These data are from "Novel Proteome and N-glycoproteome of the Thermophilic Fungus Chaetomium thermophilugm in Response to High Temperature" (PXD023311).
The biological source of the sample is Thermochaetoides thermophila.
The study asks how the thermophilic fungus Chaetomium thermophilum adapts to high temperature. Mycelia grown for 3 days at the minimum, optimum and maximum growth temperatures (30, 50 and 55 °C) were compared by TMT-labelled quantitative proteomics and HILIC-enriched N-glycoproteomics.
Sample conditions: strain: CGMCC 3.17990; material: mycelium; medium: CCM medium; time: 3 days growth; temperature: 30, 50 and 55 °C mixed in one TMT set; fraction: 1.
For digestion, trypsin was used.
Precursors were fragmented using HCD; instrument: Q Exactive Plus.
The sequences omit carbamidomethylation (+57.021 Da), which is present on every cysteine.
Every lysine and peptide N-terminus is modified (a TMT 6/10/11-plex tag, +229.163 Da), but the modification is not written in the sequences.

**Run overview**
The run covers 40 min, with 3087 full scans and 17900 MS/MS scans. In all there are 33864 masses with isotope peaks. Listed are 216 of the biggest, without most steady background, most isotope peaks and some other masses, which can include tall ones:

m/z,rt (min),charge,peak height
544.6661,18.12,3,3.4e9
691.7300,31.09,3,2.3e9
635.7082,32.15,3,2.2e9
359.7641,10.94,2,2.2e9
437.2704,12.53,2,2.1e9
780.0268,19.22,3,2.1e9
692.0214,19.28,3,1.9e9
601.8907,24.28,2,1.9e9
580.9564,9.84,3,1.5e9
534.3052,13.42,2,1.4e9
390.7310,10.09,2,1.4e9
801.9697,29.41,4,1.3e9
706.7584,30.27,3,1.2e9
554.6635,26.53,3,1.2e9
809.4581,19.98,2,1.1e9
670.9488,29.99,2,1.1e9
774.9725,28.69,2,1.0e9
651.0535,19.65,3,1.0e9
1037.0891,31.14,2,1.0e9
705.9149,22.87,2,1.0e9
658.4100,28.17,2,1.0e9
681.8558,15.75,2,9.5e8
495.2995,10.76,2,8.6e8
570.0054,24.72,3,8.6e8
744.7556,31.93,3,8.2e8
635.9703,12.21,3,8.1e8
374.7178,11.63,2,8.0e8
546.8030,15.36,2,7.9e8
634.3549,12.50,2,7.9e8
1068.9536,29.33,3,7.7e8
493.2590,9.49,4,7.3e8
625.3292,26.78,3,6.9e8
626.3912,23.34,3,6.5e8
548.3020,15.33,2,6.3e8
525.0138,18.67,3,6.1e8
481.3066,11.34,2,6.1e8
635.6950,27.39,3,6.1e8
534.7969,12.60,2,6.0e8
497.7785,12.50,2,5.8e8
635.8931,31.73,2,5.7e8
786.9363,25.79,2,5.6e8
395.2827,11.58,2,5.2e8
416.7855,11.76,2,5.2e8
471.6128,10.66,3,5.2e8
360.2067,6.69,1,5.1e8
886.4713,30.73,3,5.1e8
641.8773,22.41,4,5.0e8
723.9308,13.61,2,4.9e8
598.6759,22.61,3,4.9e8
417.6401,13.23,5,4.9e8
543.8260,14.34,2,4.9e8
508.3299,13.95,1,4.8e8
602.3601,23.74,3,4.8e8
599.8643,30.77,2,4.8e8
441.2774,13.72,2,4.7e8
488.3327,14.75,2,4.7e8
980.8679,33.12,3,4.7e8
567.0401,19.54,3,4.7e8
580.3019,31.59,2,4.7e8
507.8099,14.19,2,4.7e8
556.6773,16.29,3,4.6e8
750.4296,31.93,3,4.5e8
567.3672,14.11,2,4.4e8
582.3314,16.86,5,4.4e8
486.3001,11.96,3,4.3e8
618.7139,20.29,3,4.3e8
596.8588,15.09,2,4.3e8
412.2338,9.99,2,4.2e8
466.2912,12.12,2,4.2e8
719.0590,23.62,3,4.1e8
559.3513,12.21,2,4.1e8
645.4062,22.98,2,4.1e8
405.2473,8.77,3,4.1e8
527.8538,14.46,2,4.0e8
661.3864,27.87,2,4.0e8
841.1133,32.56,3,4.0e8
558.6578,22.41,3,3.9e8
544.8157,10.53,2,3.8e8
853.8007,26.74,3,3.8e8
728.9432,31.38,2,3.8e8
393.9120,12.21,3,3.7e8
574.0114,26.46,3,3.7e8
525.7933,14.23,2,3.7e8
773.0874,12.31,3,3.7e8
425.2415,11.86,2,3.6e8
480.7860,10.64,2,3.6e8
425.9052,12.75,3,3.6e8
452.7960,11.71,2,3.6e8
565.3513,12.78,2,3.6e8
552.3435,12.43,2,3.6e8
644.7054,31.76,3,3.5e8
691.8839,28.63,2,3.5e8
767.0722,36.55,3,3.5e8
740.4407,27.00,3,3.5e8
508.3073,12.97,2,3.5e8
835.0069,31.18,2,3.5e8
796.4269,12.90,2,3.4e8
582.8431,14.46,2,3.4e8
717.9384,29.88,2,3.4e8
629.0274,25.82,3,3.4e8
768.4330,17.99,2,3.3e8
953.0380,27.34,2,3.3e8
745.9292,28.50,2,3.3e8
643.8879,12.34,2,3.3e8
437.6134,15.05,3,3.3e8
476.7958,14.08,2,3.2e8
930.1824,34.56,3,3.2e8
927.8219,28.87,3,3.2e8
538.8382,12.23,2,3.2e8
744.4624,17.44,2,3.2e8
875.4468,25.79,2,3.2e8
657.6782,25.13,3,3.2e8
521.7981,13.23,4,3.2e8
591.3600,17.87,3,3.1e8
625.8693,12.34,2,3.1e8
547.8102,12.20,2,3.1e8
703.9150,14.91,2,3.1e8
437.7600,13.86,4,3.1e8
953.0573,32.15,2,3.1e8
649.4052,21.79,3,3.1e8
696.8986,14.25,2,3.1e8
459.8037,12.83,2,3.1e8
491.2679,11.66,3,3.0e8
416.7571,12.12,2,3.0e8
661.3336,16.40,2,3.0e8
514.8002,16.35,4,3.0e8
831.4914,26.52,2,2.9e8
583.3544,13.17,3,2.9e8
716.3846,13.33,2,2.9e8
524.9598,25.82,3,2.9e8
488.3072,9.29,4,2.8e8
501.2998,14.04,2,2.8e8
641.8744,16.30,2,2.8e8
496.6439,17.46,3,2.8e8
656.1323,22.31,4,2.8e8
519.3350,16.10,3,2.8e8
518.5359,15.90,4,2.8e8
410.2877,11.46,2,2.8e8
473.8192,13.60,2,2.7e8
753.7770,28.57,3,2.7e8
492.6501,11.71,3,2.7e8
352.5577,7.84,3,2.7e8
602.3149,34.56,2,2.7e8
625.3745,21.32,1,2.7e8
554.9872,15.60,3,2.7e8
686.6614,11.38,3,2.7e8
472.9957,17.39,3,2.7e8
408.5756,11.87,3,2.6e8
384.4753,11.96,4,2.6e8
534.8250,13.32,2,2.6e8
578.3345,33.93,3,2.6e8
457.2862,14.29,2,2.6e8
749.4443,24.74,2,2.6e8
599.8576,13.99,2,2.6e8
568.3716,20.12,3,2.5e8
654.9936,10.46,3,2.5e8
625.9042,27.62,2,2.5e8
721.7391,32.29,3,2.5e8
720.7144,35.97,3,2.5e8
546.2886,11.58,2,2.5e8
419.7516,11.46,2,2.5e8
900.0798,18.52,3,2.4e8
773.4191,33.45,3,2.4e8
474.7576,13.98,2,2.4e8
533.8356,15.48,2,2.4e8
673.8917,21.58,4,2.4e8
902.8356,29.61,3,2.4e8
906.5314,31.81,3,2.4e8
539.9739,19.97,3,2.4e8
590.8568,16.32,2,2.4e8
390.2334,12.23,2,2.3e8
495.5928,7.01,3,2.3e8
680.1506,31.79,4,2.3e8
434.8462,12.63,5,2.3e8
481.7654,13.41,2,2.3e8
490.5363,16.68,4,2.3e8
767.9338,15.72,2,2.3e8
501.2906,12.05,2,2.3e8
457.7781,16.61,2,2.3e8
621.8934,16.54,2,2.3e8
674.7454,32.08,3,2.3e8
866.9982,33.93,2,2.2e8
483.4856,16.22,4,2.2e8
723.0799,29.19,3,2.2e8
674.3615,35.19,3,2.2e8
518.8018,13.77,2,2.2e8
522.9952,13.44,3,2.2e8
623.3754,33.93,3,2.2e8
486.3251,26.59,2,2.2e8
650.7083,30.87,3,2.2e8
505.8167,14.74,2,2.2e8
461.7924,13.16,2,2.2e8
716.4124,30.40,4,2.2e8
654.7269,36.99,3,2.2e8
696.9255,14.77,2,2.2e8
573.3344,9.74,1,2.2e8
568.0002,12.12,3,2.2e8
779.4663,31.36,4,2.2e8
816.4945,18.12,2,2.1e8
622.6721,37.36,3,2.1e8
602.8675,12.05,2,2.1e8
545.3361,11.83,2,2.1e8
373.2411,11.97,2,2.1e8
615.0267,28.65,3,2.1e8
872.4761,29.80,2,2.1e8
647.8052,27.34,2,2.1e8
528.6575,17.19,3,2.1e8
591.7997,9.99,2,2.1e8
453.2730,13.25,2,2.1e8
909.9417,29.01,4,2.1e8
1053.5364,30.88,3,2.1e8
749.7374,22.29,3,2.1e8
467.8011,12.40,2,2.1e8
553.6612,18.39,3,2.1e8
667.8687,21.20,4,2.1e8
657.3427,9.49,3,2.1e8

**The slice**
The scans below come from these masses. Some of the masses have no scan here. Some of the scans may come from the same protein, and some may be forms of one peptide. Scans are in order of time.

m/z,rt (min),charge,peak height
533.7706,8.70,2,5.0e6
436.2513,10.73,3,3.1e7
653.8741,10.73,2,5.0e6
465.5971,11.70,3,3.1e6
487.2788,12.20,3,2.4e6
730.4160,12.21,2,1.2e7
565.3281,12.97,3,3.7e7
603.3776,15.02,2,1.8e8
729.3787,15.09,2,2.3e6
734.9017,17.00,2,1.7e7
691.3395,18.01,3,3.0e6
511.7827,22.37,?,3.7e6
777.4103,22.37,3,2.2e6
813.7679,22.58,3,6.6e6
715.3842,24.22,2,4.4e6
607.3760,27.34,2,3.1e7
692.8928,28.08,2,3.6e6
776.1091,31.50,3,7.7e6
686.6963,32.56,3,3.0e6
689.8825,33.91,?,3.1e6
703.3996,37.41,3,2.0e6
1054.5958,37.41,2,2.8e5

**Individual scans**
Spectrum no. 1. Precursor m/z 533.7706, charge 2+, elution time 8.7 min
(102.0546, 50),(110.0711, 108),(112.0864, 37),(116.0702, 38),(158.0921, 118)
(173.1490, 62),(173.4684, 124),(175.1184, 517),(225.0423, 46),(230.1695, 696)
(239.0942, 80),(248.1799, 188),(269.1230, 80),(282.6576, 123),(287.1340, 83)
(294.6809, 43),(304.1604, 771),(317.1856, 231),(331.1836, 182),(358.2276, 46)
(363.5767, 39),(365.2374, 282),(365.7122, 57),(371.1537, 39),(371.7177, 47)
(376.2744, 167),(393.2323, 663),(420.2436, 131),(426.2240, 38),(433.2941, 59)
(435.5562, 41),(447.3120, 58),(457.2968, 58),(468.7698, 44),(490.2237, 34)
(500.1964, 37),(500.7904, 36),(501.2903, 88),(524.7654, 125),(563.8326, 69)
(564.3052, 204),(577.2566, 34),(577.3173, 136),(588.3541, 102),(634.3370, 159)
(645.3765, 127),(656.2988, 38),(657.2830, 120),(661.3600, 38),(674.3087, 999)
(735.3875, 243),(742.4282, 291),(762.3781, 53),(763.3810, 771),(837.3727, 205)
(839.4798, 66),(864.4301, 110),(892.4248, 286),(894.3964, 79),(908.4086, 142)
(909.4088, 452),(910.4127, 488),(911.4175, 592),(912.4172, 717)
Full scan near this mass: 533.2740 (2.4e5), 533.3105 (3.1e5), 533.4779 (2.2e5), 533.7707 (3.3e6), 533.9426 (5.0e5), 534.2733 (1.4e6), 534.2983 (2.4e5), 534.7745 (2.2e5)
Ranked matches:
#1 YPSGEER [firm]
Source protein: Oxidoreductase-like protein (CTHT_0050220, G0SBG8, Chaetomium thermophilum)
Explained peaks: 102.0546 is imm(E); 112.0864 is imm(R-NH3); 158.0921 is y1-NH3; 175.1184 is y1; 230.1695 is cleaved tag; 287.1340 is y2-NH3; 304.1604 is y2; 365.2374 is a1; 371.1537 is internal PSGE; 393.2323 is b1; 490.2237 is y4; 500.1964 is internal PSGEE; 524.7654 is parent-H2O++; 577.2566 is y5; 577.3173 is b3; 634.3370 is b4; 656.2988 is y6-H2O; 657.2830 is y6-NH3; 674.3087 is y6; 735.3875 is a5; 763.3810 is b5; 864.4301 is a6; 892.4248 is b6

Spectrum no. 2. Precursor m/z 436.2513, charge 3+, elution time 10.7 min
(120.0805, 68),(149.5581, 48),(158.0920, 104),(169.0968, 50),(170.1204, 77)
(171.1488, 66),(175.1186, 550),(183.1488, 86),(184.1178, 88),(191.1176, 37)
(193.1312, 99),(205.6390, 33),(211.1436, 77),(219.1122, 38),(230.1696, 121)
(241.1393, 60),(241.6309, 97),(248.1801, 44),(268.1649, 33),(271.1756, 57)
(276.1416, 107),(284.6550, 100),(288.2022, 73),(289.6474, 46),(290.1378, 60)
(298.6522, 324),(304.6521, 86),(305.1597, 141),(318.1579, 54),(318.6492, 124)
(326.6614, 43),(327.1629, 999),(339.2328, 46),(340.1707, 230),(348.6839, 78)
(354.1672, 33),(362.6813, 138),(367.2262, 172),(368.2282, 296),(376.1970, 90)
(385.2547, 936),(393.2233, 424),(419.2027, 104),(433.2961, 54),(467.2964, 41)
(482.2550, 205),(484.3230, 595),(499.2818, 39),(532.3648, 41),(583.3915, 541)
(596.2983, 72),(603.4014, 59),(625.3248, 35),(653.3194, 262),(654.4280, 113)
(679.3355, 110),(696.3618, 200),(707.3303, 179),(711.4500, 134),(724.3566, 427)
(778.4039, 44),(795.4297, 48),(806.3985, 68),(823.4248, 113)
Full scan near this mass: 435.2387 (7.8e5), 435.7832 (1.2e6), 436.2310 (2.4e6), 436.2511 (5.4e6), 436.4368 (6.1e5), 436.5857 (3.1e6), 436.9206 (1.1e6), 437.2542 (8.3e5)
Ranked matches:
#1 HDNGAVVPLR [firm]
Source protein: S-adenosylmethionine synthase (CTHT_0009260, G0S098, Chaetomium thermophilum)
Explained peaks: 158.0920 is y1-NH3; 175.1186 is y1; 183.1488 is internal PL-CO; 184.1178 is b1++; 193.1312 is y3++; 211.1436 is internal PL; 230.1696 is cleaved tag; 241.6309 is b2++; 271.1756 is y2-NH3; 288.2022 is y2; 289.6474 is b3-H2O++; 290.1378 is b3-NH3++; 298.6522 is b3++; 318.1579 is b4-H2O++; 318.6492 is b4-NH3++; 327.1629 is b4++; 339.2328 is a1; 354.1672 is b5-NH3++; 362.6813 is b5++; 367.2262 is b1; 368.2282 is y3-NH3; 385.2547 is y3; 467.2964 is y4-NH3; 482.2550 is b2; 484.3230 is y4; 583.3915 is y5; 596.2983 is b3; 625.3248 is a4; 653.3194 is b4; 654.4280 is y6; 696.3618 is a5; 707.3303 is b5-NH3; 711.4500 is y7; 724.3566 is b5; 795.4297 is a6; 806.3985 is b6-NH3; 823.4248 is b6

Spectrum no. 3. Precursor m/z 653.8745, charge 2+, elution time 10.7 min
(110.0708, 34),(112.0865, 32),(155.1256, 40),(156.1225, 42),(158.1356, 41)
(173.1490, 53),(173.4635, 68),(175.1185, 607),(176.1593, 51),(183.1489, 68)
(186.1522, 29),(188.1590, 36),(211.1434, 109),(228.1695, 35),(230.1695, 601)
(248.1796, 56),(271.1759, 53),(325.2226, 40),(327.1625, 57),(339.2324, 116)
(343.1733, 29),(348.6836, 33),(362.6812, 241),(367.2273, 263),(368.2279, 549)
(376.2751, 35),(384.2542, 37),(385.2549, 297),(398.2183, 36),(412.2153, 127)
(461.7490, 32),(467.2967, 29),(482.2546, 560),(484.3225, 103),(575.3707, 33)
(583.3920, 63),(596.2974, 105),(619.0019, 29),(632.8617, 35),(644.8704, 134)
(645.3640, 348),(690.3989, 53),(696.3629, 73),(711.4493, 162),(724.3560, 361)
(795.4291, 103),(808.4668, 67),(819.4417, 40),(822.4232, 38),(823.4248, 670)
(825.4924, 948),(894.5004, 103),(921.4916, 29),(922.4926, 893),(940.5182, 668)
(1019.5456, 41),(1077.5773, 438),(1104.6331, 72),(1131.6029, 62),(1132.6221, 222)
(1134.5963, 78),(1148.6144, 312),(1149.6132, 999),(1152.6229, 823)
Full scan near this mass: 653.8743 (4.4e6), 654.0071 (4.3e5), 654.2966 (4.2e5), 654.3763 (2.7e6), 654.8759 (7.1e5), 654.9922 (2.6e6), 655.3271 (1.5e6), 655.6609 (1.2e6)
The same neutral mass as scan 2, in a different charge state and at about the same time. Recurring here: scan 2's b5, b5++, b6, y1, y3, y4, y5 and y7.
Ranked matches:
#1 HDNGAVVPLR [firm]
Source protein: S-adenosylmethionine synthase (CTHT_0009260, G0S098, Chaetomium thermophilum)
Explained peaks: 110.0708 is imm(H); 112.0865 is imm(R-NH3); 175.1185 is y1; 183.1489 is internal PL-CO; 211.1434 is internal PL; 230.1695 is cleaved tag; 271.1759 is y2-NH3; 339.2324 is a1; 362.6812 is b5++; 367.2273 is b1; 368.2279 is y3-NH3; 385.2549 is y3; 412.2153 is b6++; 461.7490 is b7++; 467.2967 is y4-NH3; 482.2546 is b2; 484.3225 is y4; 583.3920 is y5; 596.2974 is b3; 644.8704 is parent-H2O++; 645.3640 is parent-NH3++; 696.3629 is a5; 711.4493 is y7; 724.3560 is b5; 795.4291 is a6; 808.4668 is y8-NH3; 823.4248 is b6; 825.4924 is y8; 894.5004 is a7; 922.4926 is b7; 940.5182 is y9; 1019.5456 is b8; 1104.6331 is a9; 1132.6221 is b9

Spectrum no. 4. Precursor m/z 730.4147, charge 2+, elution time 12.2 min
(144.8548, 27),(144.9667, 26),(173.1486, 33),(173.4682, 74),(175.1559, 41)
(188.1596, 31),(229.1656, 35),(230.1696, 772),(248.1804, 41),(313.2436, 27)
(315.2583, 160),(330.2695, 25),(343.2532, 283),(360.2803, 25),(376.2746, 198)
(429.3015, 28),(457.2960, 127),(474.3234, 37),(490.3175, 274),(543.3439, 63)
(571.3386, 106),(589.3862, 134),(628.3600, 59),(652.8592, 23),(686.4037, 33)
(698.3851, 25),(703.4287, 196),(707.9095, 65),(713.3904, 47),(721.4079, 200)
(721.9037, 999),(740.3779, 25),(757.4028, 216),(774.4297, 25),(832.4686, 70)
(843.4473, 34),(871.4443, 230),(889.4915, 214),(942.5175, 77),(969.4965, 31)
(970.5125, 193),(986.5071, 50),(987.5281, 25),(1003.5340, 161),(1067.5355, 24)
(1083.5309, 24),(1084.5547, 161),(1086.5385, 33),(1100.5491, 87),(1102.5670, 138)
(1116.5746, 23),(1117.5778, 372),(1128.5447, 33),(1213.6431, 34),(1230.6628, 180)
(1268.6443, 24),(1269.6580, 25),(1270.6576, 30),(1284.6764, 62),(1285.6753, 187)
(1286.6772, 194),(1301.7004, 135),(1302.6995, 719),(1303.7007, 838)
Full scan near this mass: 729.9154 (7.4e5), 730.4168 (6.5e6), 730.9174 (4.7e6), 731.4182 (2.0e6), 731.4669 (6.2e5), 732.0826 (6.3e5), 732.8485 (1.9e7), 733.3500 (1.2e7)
Ranked matches:
#1 LNNGENVNK [firm]
Source protein: SH3b domain-containing protein (CTHT_0004310, G0RZV2, Chaetomium thermophilum)
Explained peaks: 230.1696 is cleaved tag; 315.2583 is a1; 343.2532 is b1; 376.2746 is y1; 429.3015 is a2; 457.2960 is b2; 490.3175 is y2; 543.3439 is a3; 571.3386 is b3; 589.3862 is y3; 628.3600 is b4; 686.4037 is y4-NH3; 703.4287 is y4; 721.4079 is parent-H2O++; 721.9037 is parent-NH3++; 740.3779 is b5-NH3; 757.4028 is b5; 832.4686 is y5; 843.4473 is a6; 871.4443 is b6; 889.4915 is y6; 942.5175 is a7; 970.5125 is b7; 986.5071 is y7-NH3; 1003.5340 is y7; 1067.5355 is b8-NH3; 1084.5547 is b8; 1100.5491 is y8-NH3; 1117.5778 is y8

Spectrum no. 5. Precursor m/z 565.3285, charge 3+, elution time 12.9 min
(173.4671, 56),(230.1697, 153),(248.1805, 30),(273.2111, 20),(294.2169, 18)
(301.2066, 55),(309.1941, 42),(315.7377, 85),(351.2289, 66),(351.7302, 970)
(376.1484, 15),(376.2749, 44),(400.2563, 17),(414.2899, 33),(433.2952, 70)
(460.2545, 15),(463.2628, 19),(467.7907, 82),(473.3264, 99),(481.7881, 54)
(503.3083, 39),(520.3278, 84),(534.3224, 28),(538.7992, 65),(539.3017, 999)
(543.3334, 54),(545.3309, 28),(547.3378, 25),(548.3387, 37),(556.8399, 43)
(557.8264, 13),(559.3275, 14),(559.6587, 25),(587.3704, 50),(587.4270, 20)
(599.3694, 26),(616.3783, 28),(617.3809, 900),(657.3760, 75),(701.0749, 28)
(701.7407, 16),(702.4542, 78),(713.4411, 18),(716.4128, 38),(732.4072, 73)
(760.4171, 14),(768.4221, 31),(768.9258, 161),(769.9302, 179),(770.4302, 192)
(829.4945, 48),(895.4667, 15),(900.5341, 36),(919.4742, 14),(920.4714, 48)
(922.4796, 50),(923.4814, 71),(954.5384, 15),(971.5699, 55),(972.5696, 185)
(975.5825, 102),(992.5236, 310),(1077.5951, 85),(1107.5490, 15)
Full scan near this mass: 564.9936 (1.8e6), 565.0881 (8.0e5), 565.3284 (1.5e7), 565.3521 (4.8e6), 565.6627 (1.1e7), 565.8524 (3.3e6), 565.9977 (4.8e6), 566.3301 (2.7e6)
Ranked matches:
#1 KDPYDPSGK [firm]
Source protein: Mitochondrial ribosomal protein s24-like protein (CTHT_0010550, G0S0M5, Chaetomium thermophilum)
Explained peaks: 230.1697 is cleaved tag; 294.2169 is b1++; 309.1941 is y4++; 351.7302 is b2++; 376.1484 is internal DPY; 376.2749 is y1; 400.2563 is b3++; 433.2952 is y2; 481.7881 is b4++; 520.3278 is y3; 539.3017 is b5++; 559.3275 is parent-H2O+++; 559.6587 is parent-H2O+++ 13C; 587.4270 is b1; 599.3694 is y4-H2O; 617.3809 is y4; 702.4542 is b2; 732.4072 is y5; 895.4667 is y6; 992.5236 is y7; 1077.5951 is b5; 1107.5490 is y8

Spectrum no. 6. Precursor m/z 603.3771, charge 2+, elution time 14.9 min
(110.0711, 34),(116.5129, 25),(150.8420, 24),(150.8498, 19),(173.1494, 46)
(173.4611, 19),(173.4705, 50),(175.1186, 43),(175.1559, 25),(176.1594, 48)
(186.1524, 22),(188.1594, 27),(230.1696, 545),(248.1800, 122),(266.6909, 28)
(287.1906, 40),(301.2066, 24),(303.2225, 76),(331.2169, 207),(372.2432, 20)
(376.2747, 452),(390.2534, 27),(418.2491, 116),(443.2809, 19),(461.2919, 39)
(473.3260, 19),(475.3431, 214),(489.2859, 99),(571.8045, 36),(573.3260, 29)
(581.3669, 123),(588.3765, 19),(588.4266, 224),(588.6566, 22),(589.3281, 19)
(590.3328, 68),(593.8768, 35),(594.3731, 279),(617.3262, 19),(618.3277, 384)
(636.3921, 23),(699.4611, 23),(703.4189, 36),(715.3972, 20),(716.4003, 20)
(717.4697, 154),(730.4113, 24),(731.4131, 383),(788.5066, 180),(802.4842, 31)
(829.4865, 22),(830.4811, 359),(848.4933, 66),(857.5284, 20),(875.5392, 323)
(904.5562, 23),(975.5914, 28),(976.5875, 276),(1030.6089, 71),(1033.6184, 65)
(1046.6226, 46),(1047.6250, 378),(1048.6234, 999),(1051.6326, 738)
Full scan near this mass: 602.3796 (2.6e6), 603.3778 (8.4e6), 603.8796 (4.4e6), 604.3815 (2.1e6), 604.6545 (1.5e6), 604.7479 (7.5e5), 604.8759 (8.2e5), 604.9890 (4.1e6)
Ranked matches:
#1 TSAELVK [firm]
Source protein: S-adenosylmethionine synthase (CTHT_0009260, G0S098, Chaetomium thermophilum)
Explained peaks: 230.1696 is cleaved tag; 303.2225 is a1; 331.2169 is b1; 376.2747 is y1; 390.2534 is a2; 418.2491 is b2; 461.2919 is a3; 475.3431 is y2; 489.2859 is b3; 588.4266 is y3; 590.3328 is a4; 594.3731 is parent-H2O++; 618.3277 is b4; 699.4611 is y4-H2O; 703.4189 is a5; 717.4697 is y4; 731.4131 is b5; 788.5066 is y5; 802.4842 is a6; 830.4811 is b6; 857.5284 is y6-H2O; 875.5392 is y6

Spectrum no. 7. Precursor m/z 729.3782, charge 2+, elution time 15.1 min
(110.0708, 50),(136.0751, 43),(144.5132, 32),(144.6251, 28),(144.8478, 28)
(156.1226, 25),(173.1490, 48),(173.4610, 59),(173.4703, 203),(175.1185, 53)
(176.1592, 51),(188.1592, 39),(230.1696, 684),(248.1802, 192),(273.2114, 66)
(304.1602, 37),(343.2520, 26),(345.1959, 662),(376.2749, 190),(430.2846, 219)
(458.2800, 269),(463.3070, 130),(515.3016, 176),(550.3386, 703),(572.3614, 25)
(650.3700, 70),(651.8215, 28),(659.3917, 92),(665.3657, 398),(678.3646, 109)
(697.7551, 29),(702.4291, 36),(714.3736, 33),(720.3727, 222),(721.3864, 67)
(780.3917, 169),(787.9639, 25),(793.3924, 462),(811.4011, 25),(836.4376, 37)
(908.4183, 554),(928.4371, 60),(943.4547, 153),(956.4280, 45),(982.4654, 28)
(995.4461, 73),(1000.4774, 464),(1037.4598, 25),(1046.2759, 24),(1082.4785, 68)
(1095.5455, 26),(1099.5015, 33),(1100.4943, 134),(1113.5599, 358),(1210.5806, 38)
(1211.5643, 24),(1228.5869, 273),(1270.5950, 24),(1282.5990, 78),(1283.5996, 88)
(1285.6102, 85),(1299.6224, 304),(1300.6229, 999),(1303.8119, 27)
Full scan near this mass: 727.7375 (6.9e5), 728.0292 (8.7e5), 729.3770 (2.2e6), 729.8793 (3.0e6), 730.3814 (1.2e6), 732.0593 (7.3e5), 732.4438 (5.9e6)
Ranked matches:
#1 DIGYDDSSK [firm]
Source protein: S-adenosylmethionine synthase (CTHT_0009260, G0S098, Chaetomium thermophilum)
Explained peaks: 136.0751 is imm(Y); 230.1696 is cleaved tag; 345.1959 is b1; 376.2749 is y1; 430.2846 is a2; 458.2800 is b2; 463.3070 is y2; 515.3016 is b3; 550.3386 is y3; 650.3700 is a4; 665.3657 is y4; 678.3646 is b4; 720.3727 is parent-H2O++; 780.3917 is y5; 793.3924 is b5; 908.4183 is b6; 943.4547 is y6; 982.4654 is y7-H2O; 995.4461 is b7; 1000.4774 is y7; 1082.4785 is b8; 1095.5455 is y8-H2O; 1113.5599 is y8

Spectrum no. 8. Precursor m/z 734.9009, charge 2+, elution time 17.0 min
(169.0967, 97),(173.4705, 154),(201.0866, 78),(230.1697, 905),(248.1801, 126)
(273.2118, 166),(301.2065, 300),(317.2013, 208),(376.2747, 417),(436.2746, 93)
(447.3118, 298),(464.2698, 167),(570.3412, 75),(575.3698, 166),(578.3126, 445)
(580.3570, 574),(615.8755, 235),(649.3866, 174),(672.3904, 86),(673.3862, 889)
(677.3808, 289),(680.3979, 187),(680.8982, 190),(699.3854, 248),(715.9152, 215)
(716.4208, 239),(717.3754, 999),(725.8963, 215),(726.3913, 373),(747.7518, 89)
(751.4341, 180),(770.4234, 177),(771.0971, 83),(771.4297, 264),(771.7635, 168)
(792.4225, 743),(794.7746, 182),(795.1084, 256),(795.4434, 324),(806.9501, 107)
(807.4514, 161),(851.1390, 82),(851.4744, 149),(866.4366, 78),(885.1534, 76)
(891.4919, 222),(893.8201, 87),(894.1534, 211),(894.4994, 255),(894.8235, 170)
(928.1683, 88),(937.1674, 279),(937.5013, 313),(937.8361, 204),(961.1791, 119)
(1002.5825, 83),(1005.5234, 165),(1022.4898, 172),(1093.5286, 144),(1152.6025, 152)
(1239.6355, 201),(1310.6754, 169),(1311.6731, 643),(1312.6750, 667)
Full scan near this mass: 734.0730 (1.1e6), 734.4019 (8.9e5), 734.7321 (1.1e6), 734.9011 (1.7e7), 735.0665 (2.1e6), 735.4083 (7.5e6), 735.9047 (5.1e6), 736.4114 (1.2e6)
Ranked matches:
#1 SFNVGCGAAK [firm]
Source protein: SH3b domain-containing protein (CTHT_0004310, G0RZV2, Chaetomium thermophilum)
Explained peaks: 230.1697 is cleaved tag; 317.2013 is b1; 376.2747 is y1; 436.2746 is a2; 447.3118 is y2; 464.2698 is b2; 575.3698 is y4; 578.3126 is b3; 649.3866 is a4; 677.3808 is b4; 717.3754 is b5-NH3; 725.8963 is parent-H2O++; 726.3913 is parent-NH3++; 792.4225 is y6; 891.4919 is y7; 1022.4898 is b8; 1093.5286 is b9; 1152.6025 is y9

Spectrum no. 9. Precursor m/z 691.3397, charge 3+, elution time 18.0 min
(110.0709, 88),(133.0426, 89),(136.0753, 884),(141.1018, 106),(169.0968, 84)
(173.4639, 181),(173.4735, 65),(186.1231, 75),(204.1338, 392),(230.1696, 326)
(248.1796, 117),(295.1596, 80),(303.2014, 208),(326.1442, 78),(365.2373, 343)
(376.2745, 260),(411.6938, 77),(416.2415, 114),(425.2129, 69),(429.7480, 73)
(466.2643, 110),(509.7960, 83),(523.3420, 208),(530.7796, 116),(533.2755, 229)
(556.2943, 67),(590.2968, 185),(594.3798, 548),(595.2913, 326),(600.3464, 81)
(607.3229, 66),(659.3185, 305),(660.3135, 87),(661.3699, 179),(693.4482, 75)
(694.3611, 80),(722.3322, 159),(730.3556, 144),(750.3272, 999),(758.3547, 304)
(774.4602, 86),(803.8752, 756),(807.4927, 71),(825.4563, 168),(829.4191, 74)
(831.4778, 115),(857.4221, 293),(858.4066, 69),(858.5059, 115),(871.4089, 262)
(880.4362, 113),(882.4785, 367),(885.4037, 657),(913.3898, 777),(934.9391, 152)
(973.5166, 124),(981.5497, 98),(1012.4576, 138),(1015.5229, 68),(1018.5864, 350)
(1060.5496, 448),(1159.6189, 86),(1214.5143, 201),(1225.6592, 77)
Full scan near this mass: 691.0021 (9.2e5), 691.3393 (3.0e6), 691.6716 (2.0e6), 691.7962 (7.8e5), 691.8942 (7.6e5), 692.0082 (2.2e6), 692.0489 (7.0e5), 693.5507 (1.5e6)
Ranked matches: unidentified

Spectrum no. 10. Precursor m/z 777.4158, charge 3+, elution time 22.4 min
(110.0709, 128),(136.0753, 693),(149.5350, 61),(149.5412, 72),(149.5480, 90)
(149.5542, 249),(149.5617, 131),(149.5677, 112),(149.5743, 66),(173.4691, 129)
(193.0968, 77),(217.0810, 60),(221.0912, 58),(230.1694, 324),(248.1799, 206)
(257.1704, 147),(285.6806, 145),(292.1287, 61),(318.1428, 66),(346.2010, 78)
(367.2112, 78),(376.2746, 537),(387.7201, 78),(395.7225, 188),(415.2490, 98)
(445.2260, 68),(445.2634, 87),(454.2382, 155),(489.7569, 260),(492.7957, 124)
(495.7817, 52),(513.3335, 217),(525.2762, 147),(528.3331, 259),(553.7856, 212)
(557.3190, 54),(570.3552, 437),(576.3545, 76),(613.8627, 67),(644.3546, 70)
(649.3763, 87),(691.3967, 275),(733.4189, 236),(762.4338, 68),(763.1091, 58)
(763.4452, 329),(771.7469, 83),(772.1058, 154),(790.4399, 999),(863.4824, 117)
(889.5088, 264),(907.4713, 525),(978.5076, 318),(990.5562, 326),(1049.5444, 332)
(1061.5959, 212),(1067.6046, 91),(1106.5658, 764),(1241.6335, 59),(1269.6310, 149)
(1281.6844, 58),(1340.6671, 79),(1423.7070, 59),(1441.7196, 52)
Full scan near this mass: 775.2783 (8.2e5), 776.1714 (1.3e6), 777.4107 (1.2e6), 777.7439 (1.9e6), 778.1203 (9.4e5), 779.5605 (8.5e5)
Ranked matches:
#1 ANIYTDAAGYATVGYGHK [good]
Source protein: SH3b domain-containing protein (CTHT_0004310, G0RZV2, Chaetomium thermophilum)
Explained peaks: 110.0709 is imm(H); 136.0753 is imm(Y); 193.0968 is internal GY-CO; 217.0810 is internal TD; 221.0912 is internal GY; 230.1694 is cleaved tag; 257.1704 is y2++; 285.6806 is y3++; 292.1287 is internal AGY; 367.2112 is y4++; 376.2746 is y1; 395.7225 is y5++; 415.2490 is b2; 495.7817 is y7++; 513.3335 is y2; 528.3331 is b3; 570.3552 is y3; 691.3967 is b4; 733.4189 is y4; 790.4399 is y5; 889.5088 is y6; 907.4713 is b6; 978.5076 is b7; 990.5562 is y7; 1049.5444 is b8; 1061.5959 is y8; 1106.5658 is b9; 1241.6335 is a10; 1269.6310 is b10; 1281.6844 is y10; 1340.6671 is b11; 1423.7070 is b12-H2O; 1441.7196 is b12

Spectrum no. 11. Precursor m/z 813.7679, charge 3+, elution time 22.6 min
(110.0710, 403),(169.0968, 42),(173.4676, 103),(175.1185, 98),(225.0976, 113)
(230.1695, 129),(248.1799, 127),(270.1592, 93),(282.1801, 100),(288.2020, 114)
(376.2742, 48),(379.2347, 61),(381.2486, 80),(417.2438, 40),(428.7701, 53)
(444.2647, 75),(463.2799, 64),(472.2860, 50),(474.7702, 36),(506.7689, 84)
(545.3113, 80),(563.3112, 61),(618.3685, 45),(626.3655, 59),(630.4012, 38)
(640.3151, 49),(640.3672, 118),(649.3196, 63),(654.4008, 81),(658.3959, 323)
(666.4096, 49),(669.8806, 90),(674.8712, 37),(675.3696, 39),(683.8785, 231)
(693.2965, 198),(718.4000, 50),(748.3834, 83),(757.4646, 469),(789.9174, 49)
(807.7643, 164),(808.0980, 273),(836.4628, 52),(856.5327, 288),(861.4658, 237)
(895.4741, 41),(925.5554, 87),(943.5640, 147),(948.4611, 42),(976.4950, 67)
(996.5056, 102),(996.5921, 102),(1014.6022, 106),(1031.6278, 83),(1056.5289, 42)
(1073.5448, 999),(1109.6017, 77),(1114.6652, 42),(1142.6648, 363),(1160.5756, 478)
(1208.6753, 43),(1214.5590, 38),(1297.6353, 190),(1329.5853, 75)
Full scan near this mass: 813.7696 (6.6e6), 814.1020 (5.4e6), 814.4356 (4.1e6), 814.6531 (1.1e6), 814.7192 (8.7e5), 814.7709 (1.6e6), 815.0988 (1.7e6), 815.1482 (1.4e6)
Ranked matches:
#1 VDTIVVSAQHSPDITTEELR [firm]
Source protein: S-adenosylmethionine synthase (CTHT_0009260, G0S098, Chaetomium thermophilum)
Explained peaks: 110.0710 is imm(H); 175.1185 is y1; 225.0976 is internal HS; 230.1695 is cleaved tag; 288.2020 is y2; 417.2438 is y3; 444.2647 is b2; 545.3113 is b3; 630.4012 is a4; 640.3151 is y11-H2O++; 640.3672 is b10++; 649.3196 is y11++; 658.3959 is b4; 674.8712 is b11-H2O++; 675.3696 is b11-NH3++; 683.8785 is b11++; 748.3834 is y6; 757.4646 is b5; 789.9174 is b13++; 807.7643 is parent-H2O+++; 808.0980 is parent-NH3+++; 856.5327 is b6; 861.4658 is y7; 925.5554 is b7-H2O; 943.5640 is b7; 976.4950 is y8; 996.5921 is b8-H2O; 1014.6022 is b8; 1073.5448 is y9; 1114.6652 is a9; 1142.6648 is b9; 1160.5756 is y10; 1297.6353 is y11

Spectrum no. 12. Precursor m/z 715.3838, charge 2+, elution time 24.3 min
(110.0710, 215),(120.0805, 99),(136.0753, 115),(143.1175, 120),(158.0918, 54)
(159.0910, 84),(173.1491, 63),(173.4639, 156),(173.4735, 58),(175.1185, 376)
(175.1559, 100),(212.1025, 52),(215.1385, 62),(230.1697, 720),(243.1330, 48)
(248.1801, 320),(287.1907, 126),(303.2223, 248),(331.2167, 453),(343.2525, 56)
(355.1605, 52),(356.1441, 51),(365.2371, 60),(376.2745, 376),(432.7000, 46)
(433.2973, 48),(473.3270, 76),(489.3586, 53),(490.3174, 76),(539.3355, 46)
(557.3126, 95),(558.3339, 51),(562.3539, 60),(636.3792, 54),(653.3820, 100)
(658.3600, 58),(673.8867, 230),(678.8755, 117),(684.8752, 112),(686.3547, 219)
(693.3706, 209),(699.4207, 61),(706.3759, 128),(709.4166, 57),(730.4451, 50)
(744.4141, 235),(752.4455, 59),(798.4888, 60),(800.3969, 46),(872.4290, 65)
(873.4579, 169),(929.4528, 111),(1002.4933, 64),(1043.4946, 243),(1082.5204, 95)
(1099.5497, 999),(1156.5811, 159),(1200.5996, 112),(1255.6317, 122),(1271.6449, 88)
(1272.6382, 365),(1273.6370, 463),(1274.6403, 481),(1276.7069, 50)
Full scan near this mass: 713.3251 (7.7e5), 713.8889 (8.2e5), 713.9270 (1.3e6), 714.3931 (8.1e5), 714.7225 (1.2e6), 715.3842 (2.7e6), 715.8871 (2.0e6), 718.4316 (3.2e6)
Ranked matches:
#1 TPEEWGNLVR [firm]
Source protein: Carboxylic ester hydrolase (CTHT_0015630, G0S216, Chaetomium thermophilum)
Explained peaks: 158.0918 is y1-NH3; 159.0910 is imm(W); 175.1185 is y1; 230.1697 is cleaved tag; 303.2223 is a1; 331.2167 is b1; 356.1441 is internal PEE; 557.3126 is b3; 558.3339 is y5; 658.3600 is a4; 686.3547 is b4; 706.3759 is parent-H2O++; 744.4141 is y6; 872.4290 is b5; 873.4579 is y7; 929.4528 is b6; 1002.4933 is y8; 1043.4946 is b7; 1082.5204 is y9-NH3; 1099.5497 is y9; 1156.5811 is b8

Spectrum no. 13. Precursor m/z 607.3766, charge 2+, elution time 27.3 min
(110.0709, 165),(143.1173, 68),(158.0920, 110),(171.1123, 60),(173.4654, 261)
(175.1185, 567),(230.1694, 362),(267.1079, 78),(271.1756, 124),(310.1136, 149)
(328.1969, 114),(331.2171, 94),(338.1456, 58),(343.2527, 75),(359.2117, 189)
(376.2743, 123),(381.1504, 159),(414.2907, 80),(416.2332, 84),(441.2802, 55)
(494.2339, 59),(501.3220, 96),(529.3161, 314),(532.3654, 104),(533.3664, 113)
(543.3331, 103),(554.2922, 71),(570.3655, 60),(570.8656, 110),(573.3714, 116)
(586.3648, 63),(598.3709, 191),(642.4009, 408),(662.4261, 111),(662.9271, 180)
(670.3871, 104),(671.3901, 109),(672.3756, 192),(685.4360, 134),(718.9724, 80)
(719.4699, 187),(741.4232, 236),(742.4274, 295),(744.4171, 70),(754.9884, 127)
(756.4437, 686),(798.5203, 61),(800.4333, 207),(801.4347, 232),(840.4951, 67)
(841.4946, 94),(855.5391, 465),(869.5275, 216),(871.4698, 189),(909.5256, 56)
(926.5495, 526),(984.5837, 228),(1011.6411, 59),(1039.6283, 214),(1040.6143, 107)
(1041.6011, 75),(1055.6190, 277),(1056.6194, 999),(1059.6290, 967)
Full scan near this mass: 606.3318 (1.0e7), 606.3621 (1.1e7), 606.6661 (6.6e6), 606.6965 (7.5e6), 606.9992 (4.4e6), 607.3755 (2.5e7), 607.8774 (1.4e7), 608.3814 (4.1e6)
Ranked matches:
#1 EGLLNLGLR [firm]
Source protein: Carboxylic ester hydrolase (CTHT_0002330, G0RZB1, Chaetomium thermophilum)
Explained peaks: 158.0920 is y1-NH3; 175.1185 is y1; 230.1694 is cleaved tag; 271.1756 is y2-NH3; 328.1969 is y3-NH3; 331.2171 is a1; 359.2117 is b1; 416.2332 is b2; 441.2802 is y4-NH3; 501.3220 is a3; 529.3161 is b3; 598.3709 is parent-H2O++; 642.4009 is b4; 685.4360 is y6; 756.4437 is b5; 798.5203 is y7; 855.5391 is y8; 869.5275 is b6; 909.5256 is b7-NH3; 926.5495 is b7; 1011.6411 is a8; 1039.6283 is b8

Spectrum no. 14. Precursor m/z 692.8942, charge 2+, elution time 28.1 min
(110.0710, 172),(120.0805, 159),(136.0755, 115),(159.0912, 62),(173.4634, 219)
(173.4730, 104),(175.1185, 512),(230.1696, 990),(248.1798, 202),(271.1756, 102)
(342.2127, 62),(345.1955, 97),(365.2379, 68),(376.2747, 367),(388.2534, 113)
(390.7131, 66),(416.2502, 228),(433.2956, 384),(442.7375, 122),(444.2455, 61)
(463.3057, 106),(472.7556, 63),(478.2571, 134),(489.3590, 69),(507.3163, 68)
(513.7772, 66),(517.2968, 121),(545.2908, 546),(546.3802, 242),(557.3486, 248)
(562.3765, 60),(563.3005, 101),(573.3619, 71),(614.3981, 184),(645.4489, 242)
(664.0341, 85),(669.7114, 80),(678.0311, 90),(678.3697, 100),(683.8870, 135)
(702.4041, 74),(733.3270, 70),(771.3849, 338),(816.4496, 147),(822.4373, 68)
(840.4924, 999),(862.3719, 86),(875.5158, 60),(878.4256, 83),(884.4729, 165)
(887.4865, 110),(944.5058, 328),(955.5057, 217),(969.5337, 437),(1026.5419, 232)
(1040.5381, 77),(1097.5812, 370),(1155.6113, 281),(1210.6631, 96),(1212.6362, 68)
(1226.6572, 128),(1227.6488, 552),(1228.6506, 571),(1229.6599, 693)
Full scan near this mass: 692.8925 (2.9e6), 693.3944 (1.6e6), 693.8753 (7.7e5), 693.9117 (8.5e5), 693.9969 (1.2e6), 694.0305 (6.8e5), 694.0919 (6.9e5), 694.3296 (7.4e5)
Ranked matches:
#1 WEPELAAAIR [firm]
Source protein: Oxidoreductase-like protein (CTHT_0050220, G0SBG8, Chaetomium thermophilum)
Explained peaks: 159.0912 is imm(W); 175.1185 is y1; 230.1696 is cleaved tag; 271.1756 is y2-NH3; 342.2127 is y3-NH3; 388.2534 is a1; 416.2502 is b1; 517.2968 is a2; 545.2908 is b2; 614.3981 is y6; 683.8870 is parent-H2O++; 771.3849 is b4; 840.4924 is y8; 884.4729 is b5; 955.5057 is b6; 969.5337 is y9; 1026.5419 is b7; 1097.5812 is b8; 1210.6631 is b9

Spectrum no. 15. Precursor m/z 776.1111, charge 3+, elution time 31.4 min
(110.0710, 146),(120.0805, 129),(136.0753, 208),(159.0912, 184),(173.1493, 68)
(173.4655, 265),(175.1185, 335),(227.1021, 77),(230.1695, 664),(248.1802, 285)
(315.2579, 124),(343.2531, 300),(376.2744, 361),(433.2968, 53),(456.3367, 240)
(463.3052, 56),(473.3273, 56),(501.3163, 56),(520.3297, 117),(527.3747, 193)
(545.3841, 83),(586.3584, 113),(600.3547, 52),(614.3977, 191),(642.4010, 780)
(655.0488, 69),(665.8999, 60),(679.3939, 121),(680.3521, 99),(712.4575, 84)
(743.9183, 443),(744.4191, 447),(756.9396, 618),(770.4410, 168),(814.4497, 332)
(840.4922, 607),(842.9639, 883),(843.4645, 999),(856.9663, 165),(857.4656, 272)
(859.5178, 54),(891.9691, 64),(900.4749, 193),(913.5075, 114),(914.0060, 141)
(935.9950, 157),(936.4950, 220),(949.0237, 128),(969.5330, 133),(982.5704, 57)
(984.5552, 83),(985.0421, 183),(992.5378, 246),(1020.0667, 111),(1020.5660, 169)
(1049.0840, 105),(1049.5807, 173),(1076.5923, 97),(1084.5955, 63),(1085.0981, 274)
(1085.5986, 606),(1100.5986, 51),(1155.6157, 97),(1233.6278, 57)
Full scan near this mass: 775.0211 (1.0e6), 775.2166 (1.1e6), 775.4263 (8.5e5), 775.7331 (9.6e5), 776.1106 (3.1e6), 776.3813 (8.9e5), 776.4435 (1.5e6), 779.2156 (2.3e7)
Against scan 14, this peptide measures about 941.54 Da heavier. The peaks in common include that scan's y1, y6, y8 and y9.
Ranked matches:
#1 LLAN[+0.9840]GDKWEPELAAAIR [firm]
Source protein: Oxidoreductase-like protein (CTHT_0050220, G0SBG8, Chaetomium thermophilum)
Explained peaks: 159.0912 is imm(W); 175.1185 is y1; 227.1021 is internal EP; 230.1695 is cleaved tag; 315.2579 is a1; 343.2531 is b1; 456.3367 is b2; 501.3163 is y5; 527.3747 is b3; 586.3584 is b7++; 614.3977 is y6; 642.4010 is b4; 679.3939 is b8++; 743.9183 is b9++; 744.4191 is b9++ 13C; 756.9396 is y11++; 770.4410 is parent-NH3+++; 814.4497 is b6; 840.4922 is y8; 842.9639 is y13++; 843.4645 is y13++ 13C; 856.9663 is b11++; 857.4656 is b11++ 13C; 891.9691 is y14-NH3++; 900.4749 is y14++; 913.5075 is b12++; 914.0060 is b12++ 13C; 935.9950 is y15++; 936.4950 is y15++ 13C; 949.0237 is b13++; 969.5330 is y9; 992.5378 is y16++; 1020.0667 is b15++; 1020.5660 is b15++ 13C; 1155.6157 is y10

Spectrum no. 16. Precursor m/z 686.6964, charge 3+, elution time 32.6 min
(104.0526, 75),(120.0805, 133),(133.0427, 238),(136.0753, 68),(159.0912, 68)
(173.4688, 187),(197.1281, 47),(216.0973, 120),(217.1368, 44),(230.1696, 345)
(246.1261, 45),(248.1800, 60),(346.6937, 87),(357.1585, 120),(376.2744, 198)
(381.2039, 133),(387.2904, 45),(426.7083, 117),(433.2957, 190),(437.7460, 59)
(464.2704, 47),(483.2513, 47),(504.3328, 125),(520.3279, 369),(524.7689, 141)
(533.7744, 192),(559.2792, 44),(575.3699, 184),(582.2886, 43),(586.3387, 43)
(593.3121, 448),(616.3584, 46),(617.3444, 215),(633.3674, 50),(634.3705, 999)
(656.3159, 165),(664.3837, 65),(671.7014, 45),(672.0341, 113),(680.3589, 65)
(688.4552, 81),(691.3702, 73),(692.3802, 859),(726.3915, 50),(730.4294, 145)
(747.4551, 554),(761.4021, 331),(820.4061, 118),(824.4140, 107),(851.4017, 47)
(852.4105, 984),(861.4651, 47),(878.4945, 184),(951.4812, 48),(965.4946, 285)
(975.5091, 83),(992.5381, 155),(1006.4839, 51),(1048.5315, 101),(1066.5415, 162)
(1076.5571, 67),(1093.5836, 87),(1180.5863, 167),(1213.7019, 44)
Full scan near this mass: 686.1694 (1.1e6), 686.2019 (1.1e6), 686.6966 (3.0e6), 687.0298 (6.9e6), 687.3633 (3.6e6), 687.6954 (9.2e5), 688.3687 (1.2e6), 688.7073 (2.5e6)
Ranked matches: none found

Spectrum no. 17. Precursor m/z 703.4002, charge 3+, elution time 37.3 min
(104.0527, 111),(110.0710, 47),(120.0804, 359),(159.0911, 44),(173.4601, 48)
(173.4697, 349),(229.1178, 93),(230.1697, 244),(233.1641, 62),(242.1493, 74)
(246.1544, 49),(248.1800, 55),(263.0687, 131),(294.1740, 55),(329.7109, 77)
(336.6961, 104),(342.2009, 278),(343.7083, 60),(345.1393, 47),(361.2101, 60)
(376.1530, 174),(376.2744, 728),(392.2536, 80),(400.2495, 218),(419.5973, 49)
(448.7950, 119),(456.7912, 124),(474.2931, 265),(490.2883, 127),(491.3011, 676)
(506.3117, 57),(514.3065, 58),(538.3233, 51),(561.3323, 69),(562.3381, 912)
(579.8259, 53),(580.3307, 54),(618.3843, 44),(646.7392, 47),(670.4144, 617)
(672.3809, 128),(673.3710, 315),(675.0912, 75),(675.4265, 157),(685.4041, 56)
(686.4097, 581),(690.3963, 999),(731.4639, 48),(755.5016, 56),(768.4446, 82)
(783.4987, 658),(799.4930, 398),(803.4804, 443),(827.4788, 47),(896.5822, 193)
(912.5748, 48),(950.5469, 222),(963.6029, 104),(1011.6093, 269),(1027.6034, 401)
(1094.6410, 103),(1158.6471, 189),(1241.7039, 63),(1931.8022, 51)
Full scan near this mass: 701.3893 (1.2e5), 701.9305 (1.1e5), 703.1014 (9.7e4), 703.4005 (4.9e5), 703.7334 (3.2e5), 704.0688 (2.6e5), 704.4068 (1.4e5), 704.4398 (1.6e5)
Ranked matches:
#1 M[+15.9949]LPVILDMFLQADK [good]
Source protein: Uncharacterized protein (CTHT_0069900, G0SHG1, Chaetomium thermophilum)
Explained peaks: 104.0527 is imm(M); 120.0804 is imm(F); 229.1178 is internal LD; 230.1697 is cleaved tag; 242.1493 is internal LQ; 246.1544 is y2++; 336.6961 is y4-H2O++; 342.2009 is internal ILD; 376.2744 is y1; 490.2883 is b2; 491.3011 is y2; 538.3233 is internal PVILD; 562.3381 is y3; 672.3809 is y4-H2O; 673.3710 is y4-NH3; 686.4097 is b4; 690.3963 is y4; 799.4930 is b5; 803.4804 is y5; 912.5748 is b6; 950.5469 is y6; 963.6029 is b7-CH4SO; 1027.6034 is b7; 1094.6410 is b8-CH4SO; 1158.6471 is b8

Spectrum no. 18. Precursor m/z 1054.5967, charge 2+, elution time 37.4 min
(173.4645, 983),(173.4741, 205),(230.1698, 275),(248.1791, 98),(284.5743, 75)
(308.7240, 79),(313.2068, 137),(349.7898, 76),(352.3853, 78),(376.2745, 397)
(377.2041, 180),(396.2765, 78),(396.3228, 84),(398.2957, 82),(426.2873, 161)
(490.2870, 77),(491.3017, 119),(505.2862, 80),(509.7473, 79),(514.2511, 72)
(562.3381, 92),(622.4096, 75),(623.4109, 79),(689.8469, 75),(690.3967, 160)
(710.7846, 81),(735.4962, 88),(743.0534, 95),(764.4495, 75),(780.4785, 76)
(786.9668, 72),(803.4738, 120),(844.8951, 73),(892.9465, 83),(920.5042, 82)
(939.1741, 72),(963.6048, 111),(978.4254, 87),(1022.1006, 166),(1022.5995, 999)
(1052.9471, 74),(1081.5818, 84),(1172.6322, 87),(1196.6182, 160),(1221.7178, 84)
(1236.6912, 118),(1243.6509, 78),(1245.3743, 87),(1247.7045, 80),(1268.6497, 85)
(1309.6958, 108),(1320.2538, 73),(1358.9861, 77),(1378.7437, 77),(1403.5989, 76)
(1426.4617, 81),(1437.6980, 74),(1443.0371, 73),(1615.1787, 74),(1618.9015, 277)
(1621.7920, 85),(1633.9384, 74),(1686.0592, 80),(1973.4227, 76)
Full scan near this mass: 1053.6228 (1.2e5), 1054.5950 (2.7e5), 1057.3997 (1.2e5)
The same neutral mass as scan 17, in a different charge state and at about the same time. The peaks in common include that scan's b2, y1, y2, y3, y4 and y5.
Ranked matches:
#1 M[+15.9949]LPVILDMFLQADK [firm]
Source protein: Uncharacterized protein (CTHT_0069900, G0SHG1, Chaetomium thermophilum)
Explained peaks: 230.1698 is cleaved tag; 376.2745 is y1; 377.2041 is b1; 426.2873 is b2-CH4SO; 490.2870 is b2; 491.3017 is y2; 562.3381 is y3; 622.4096 is b4-CH4SO; 690.3967 is y4; 735.4962 is b5-CH4SO; 803.4738 is y5; 963.6048 is b7-CH4SO; 1022.5995 is parent-CH4SO++; 1081.5818 is y7; 1196.6182 is y8; 1309.6958 is y9; 1618.9015 is y12

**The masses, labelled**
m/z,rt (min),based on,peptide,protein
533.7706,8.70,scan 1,YPSGEER,Oxidoreductase-like protein (G0SBG8)
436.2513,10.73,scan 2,HDNGAVVPLR,S-adenosylmethionine synthase (G0S098)
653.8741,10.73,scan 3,HDNGAVVPLR,S-adenosylmethionine synthase (G0S098)
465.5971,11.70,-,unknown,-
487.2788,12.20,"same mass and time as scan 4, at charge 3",LNNGENVNK,SH3b domain-containing protein (G0RZV2)
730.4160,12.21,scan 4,LNNGENVNK,SH3b domain-containing protein (G0RZV2)
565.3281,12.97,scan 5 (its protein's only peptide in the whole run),KDPYDPSGK,Mitochondrial ribosomal protein s24-like protein (G0S0M5) (rests on one peptide)
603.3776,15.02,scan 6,TSAELVK,S-adenosylmethionine synthase (G0S098)
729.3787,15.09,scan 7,DIGYDDSSK,S-adenosylmethionine synthase (G0S098)
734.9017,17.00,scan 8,SFNVGCGAAK,SH3b domain-containing protein (G0RZV2)
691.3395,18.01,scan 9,unknown,-
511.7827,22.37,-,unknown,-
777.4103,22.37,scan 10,ANIYTDAAGYATVGYGHK,SH3b domain-containing protein (G0RZV2)
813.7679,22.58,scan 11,VDTIVVSAQHSPDITTEELR,S-adenosylmethionine synthase (G0S098)
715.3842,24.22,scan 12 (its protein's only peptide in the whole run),TPEEWGNLVR,Carboxylic ester hydrolase (G0S216) (rests on one peptide)
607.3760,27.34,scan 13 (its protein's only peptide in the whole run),EGLLNLGLR,Carboxylic ester hydrolase (G0RZB1) (rests on one peptide)
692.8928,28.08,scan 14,WEPELAAAIR,Oxidoreductase-like protein (G0SBG8)
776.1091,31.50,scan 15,LLAN[+0.9840]GDKWEPELAAAIR,Oxidoreductase-like protein (G0SBG8)
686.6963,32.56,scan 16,unknown,-
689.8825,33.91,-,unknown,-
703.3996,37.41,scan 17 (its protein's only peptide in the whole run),M[+15.9949]LPVILDMFLQADK,Uncharacterized protein (G0SHG1) (rests on one peptide)
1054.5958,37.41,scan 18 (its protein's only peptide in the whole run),M[+15.9949]LPVILDMFLQADK,Uncharacterized protein (G0SHG1) (rests on one peptide)

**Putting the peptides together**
- Scans 1, 14 and 15: 3 peptides of Oxidoreductase-like protein (CTHT_0050220, G0SBG8, Chaetomium thermophilum). These scans cover residues 777-783 and 861-877 of its 883 residues.
- Scans 2, 3, 6, 7 and 11: 4 peptides of S-adenosylmethionine synthase (CTHT_0009260, G0S098, Chaetomium thermophilum). These scans cover residues 92-100, 193-222 and 344-350 of its 399 residues.
- Scans 4, 8 and 10: 3 peptides of SH3b domain-containing protein (CTHT_0004310, G0RZV2, Chaetomium thermophilum). These scans cover residues 120-137, 194-203 and 211-219 of its 263 residues.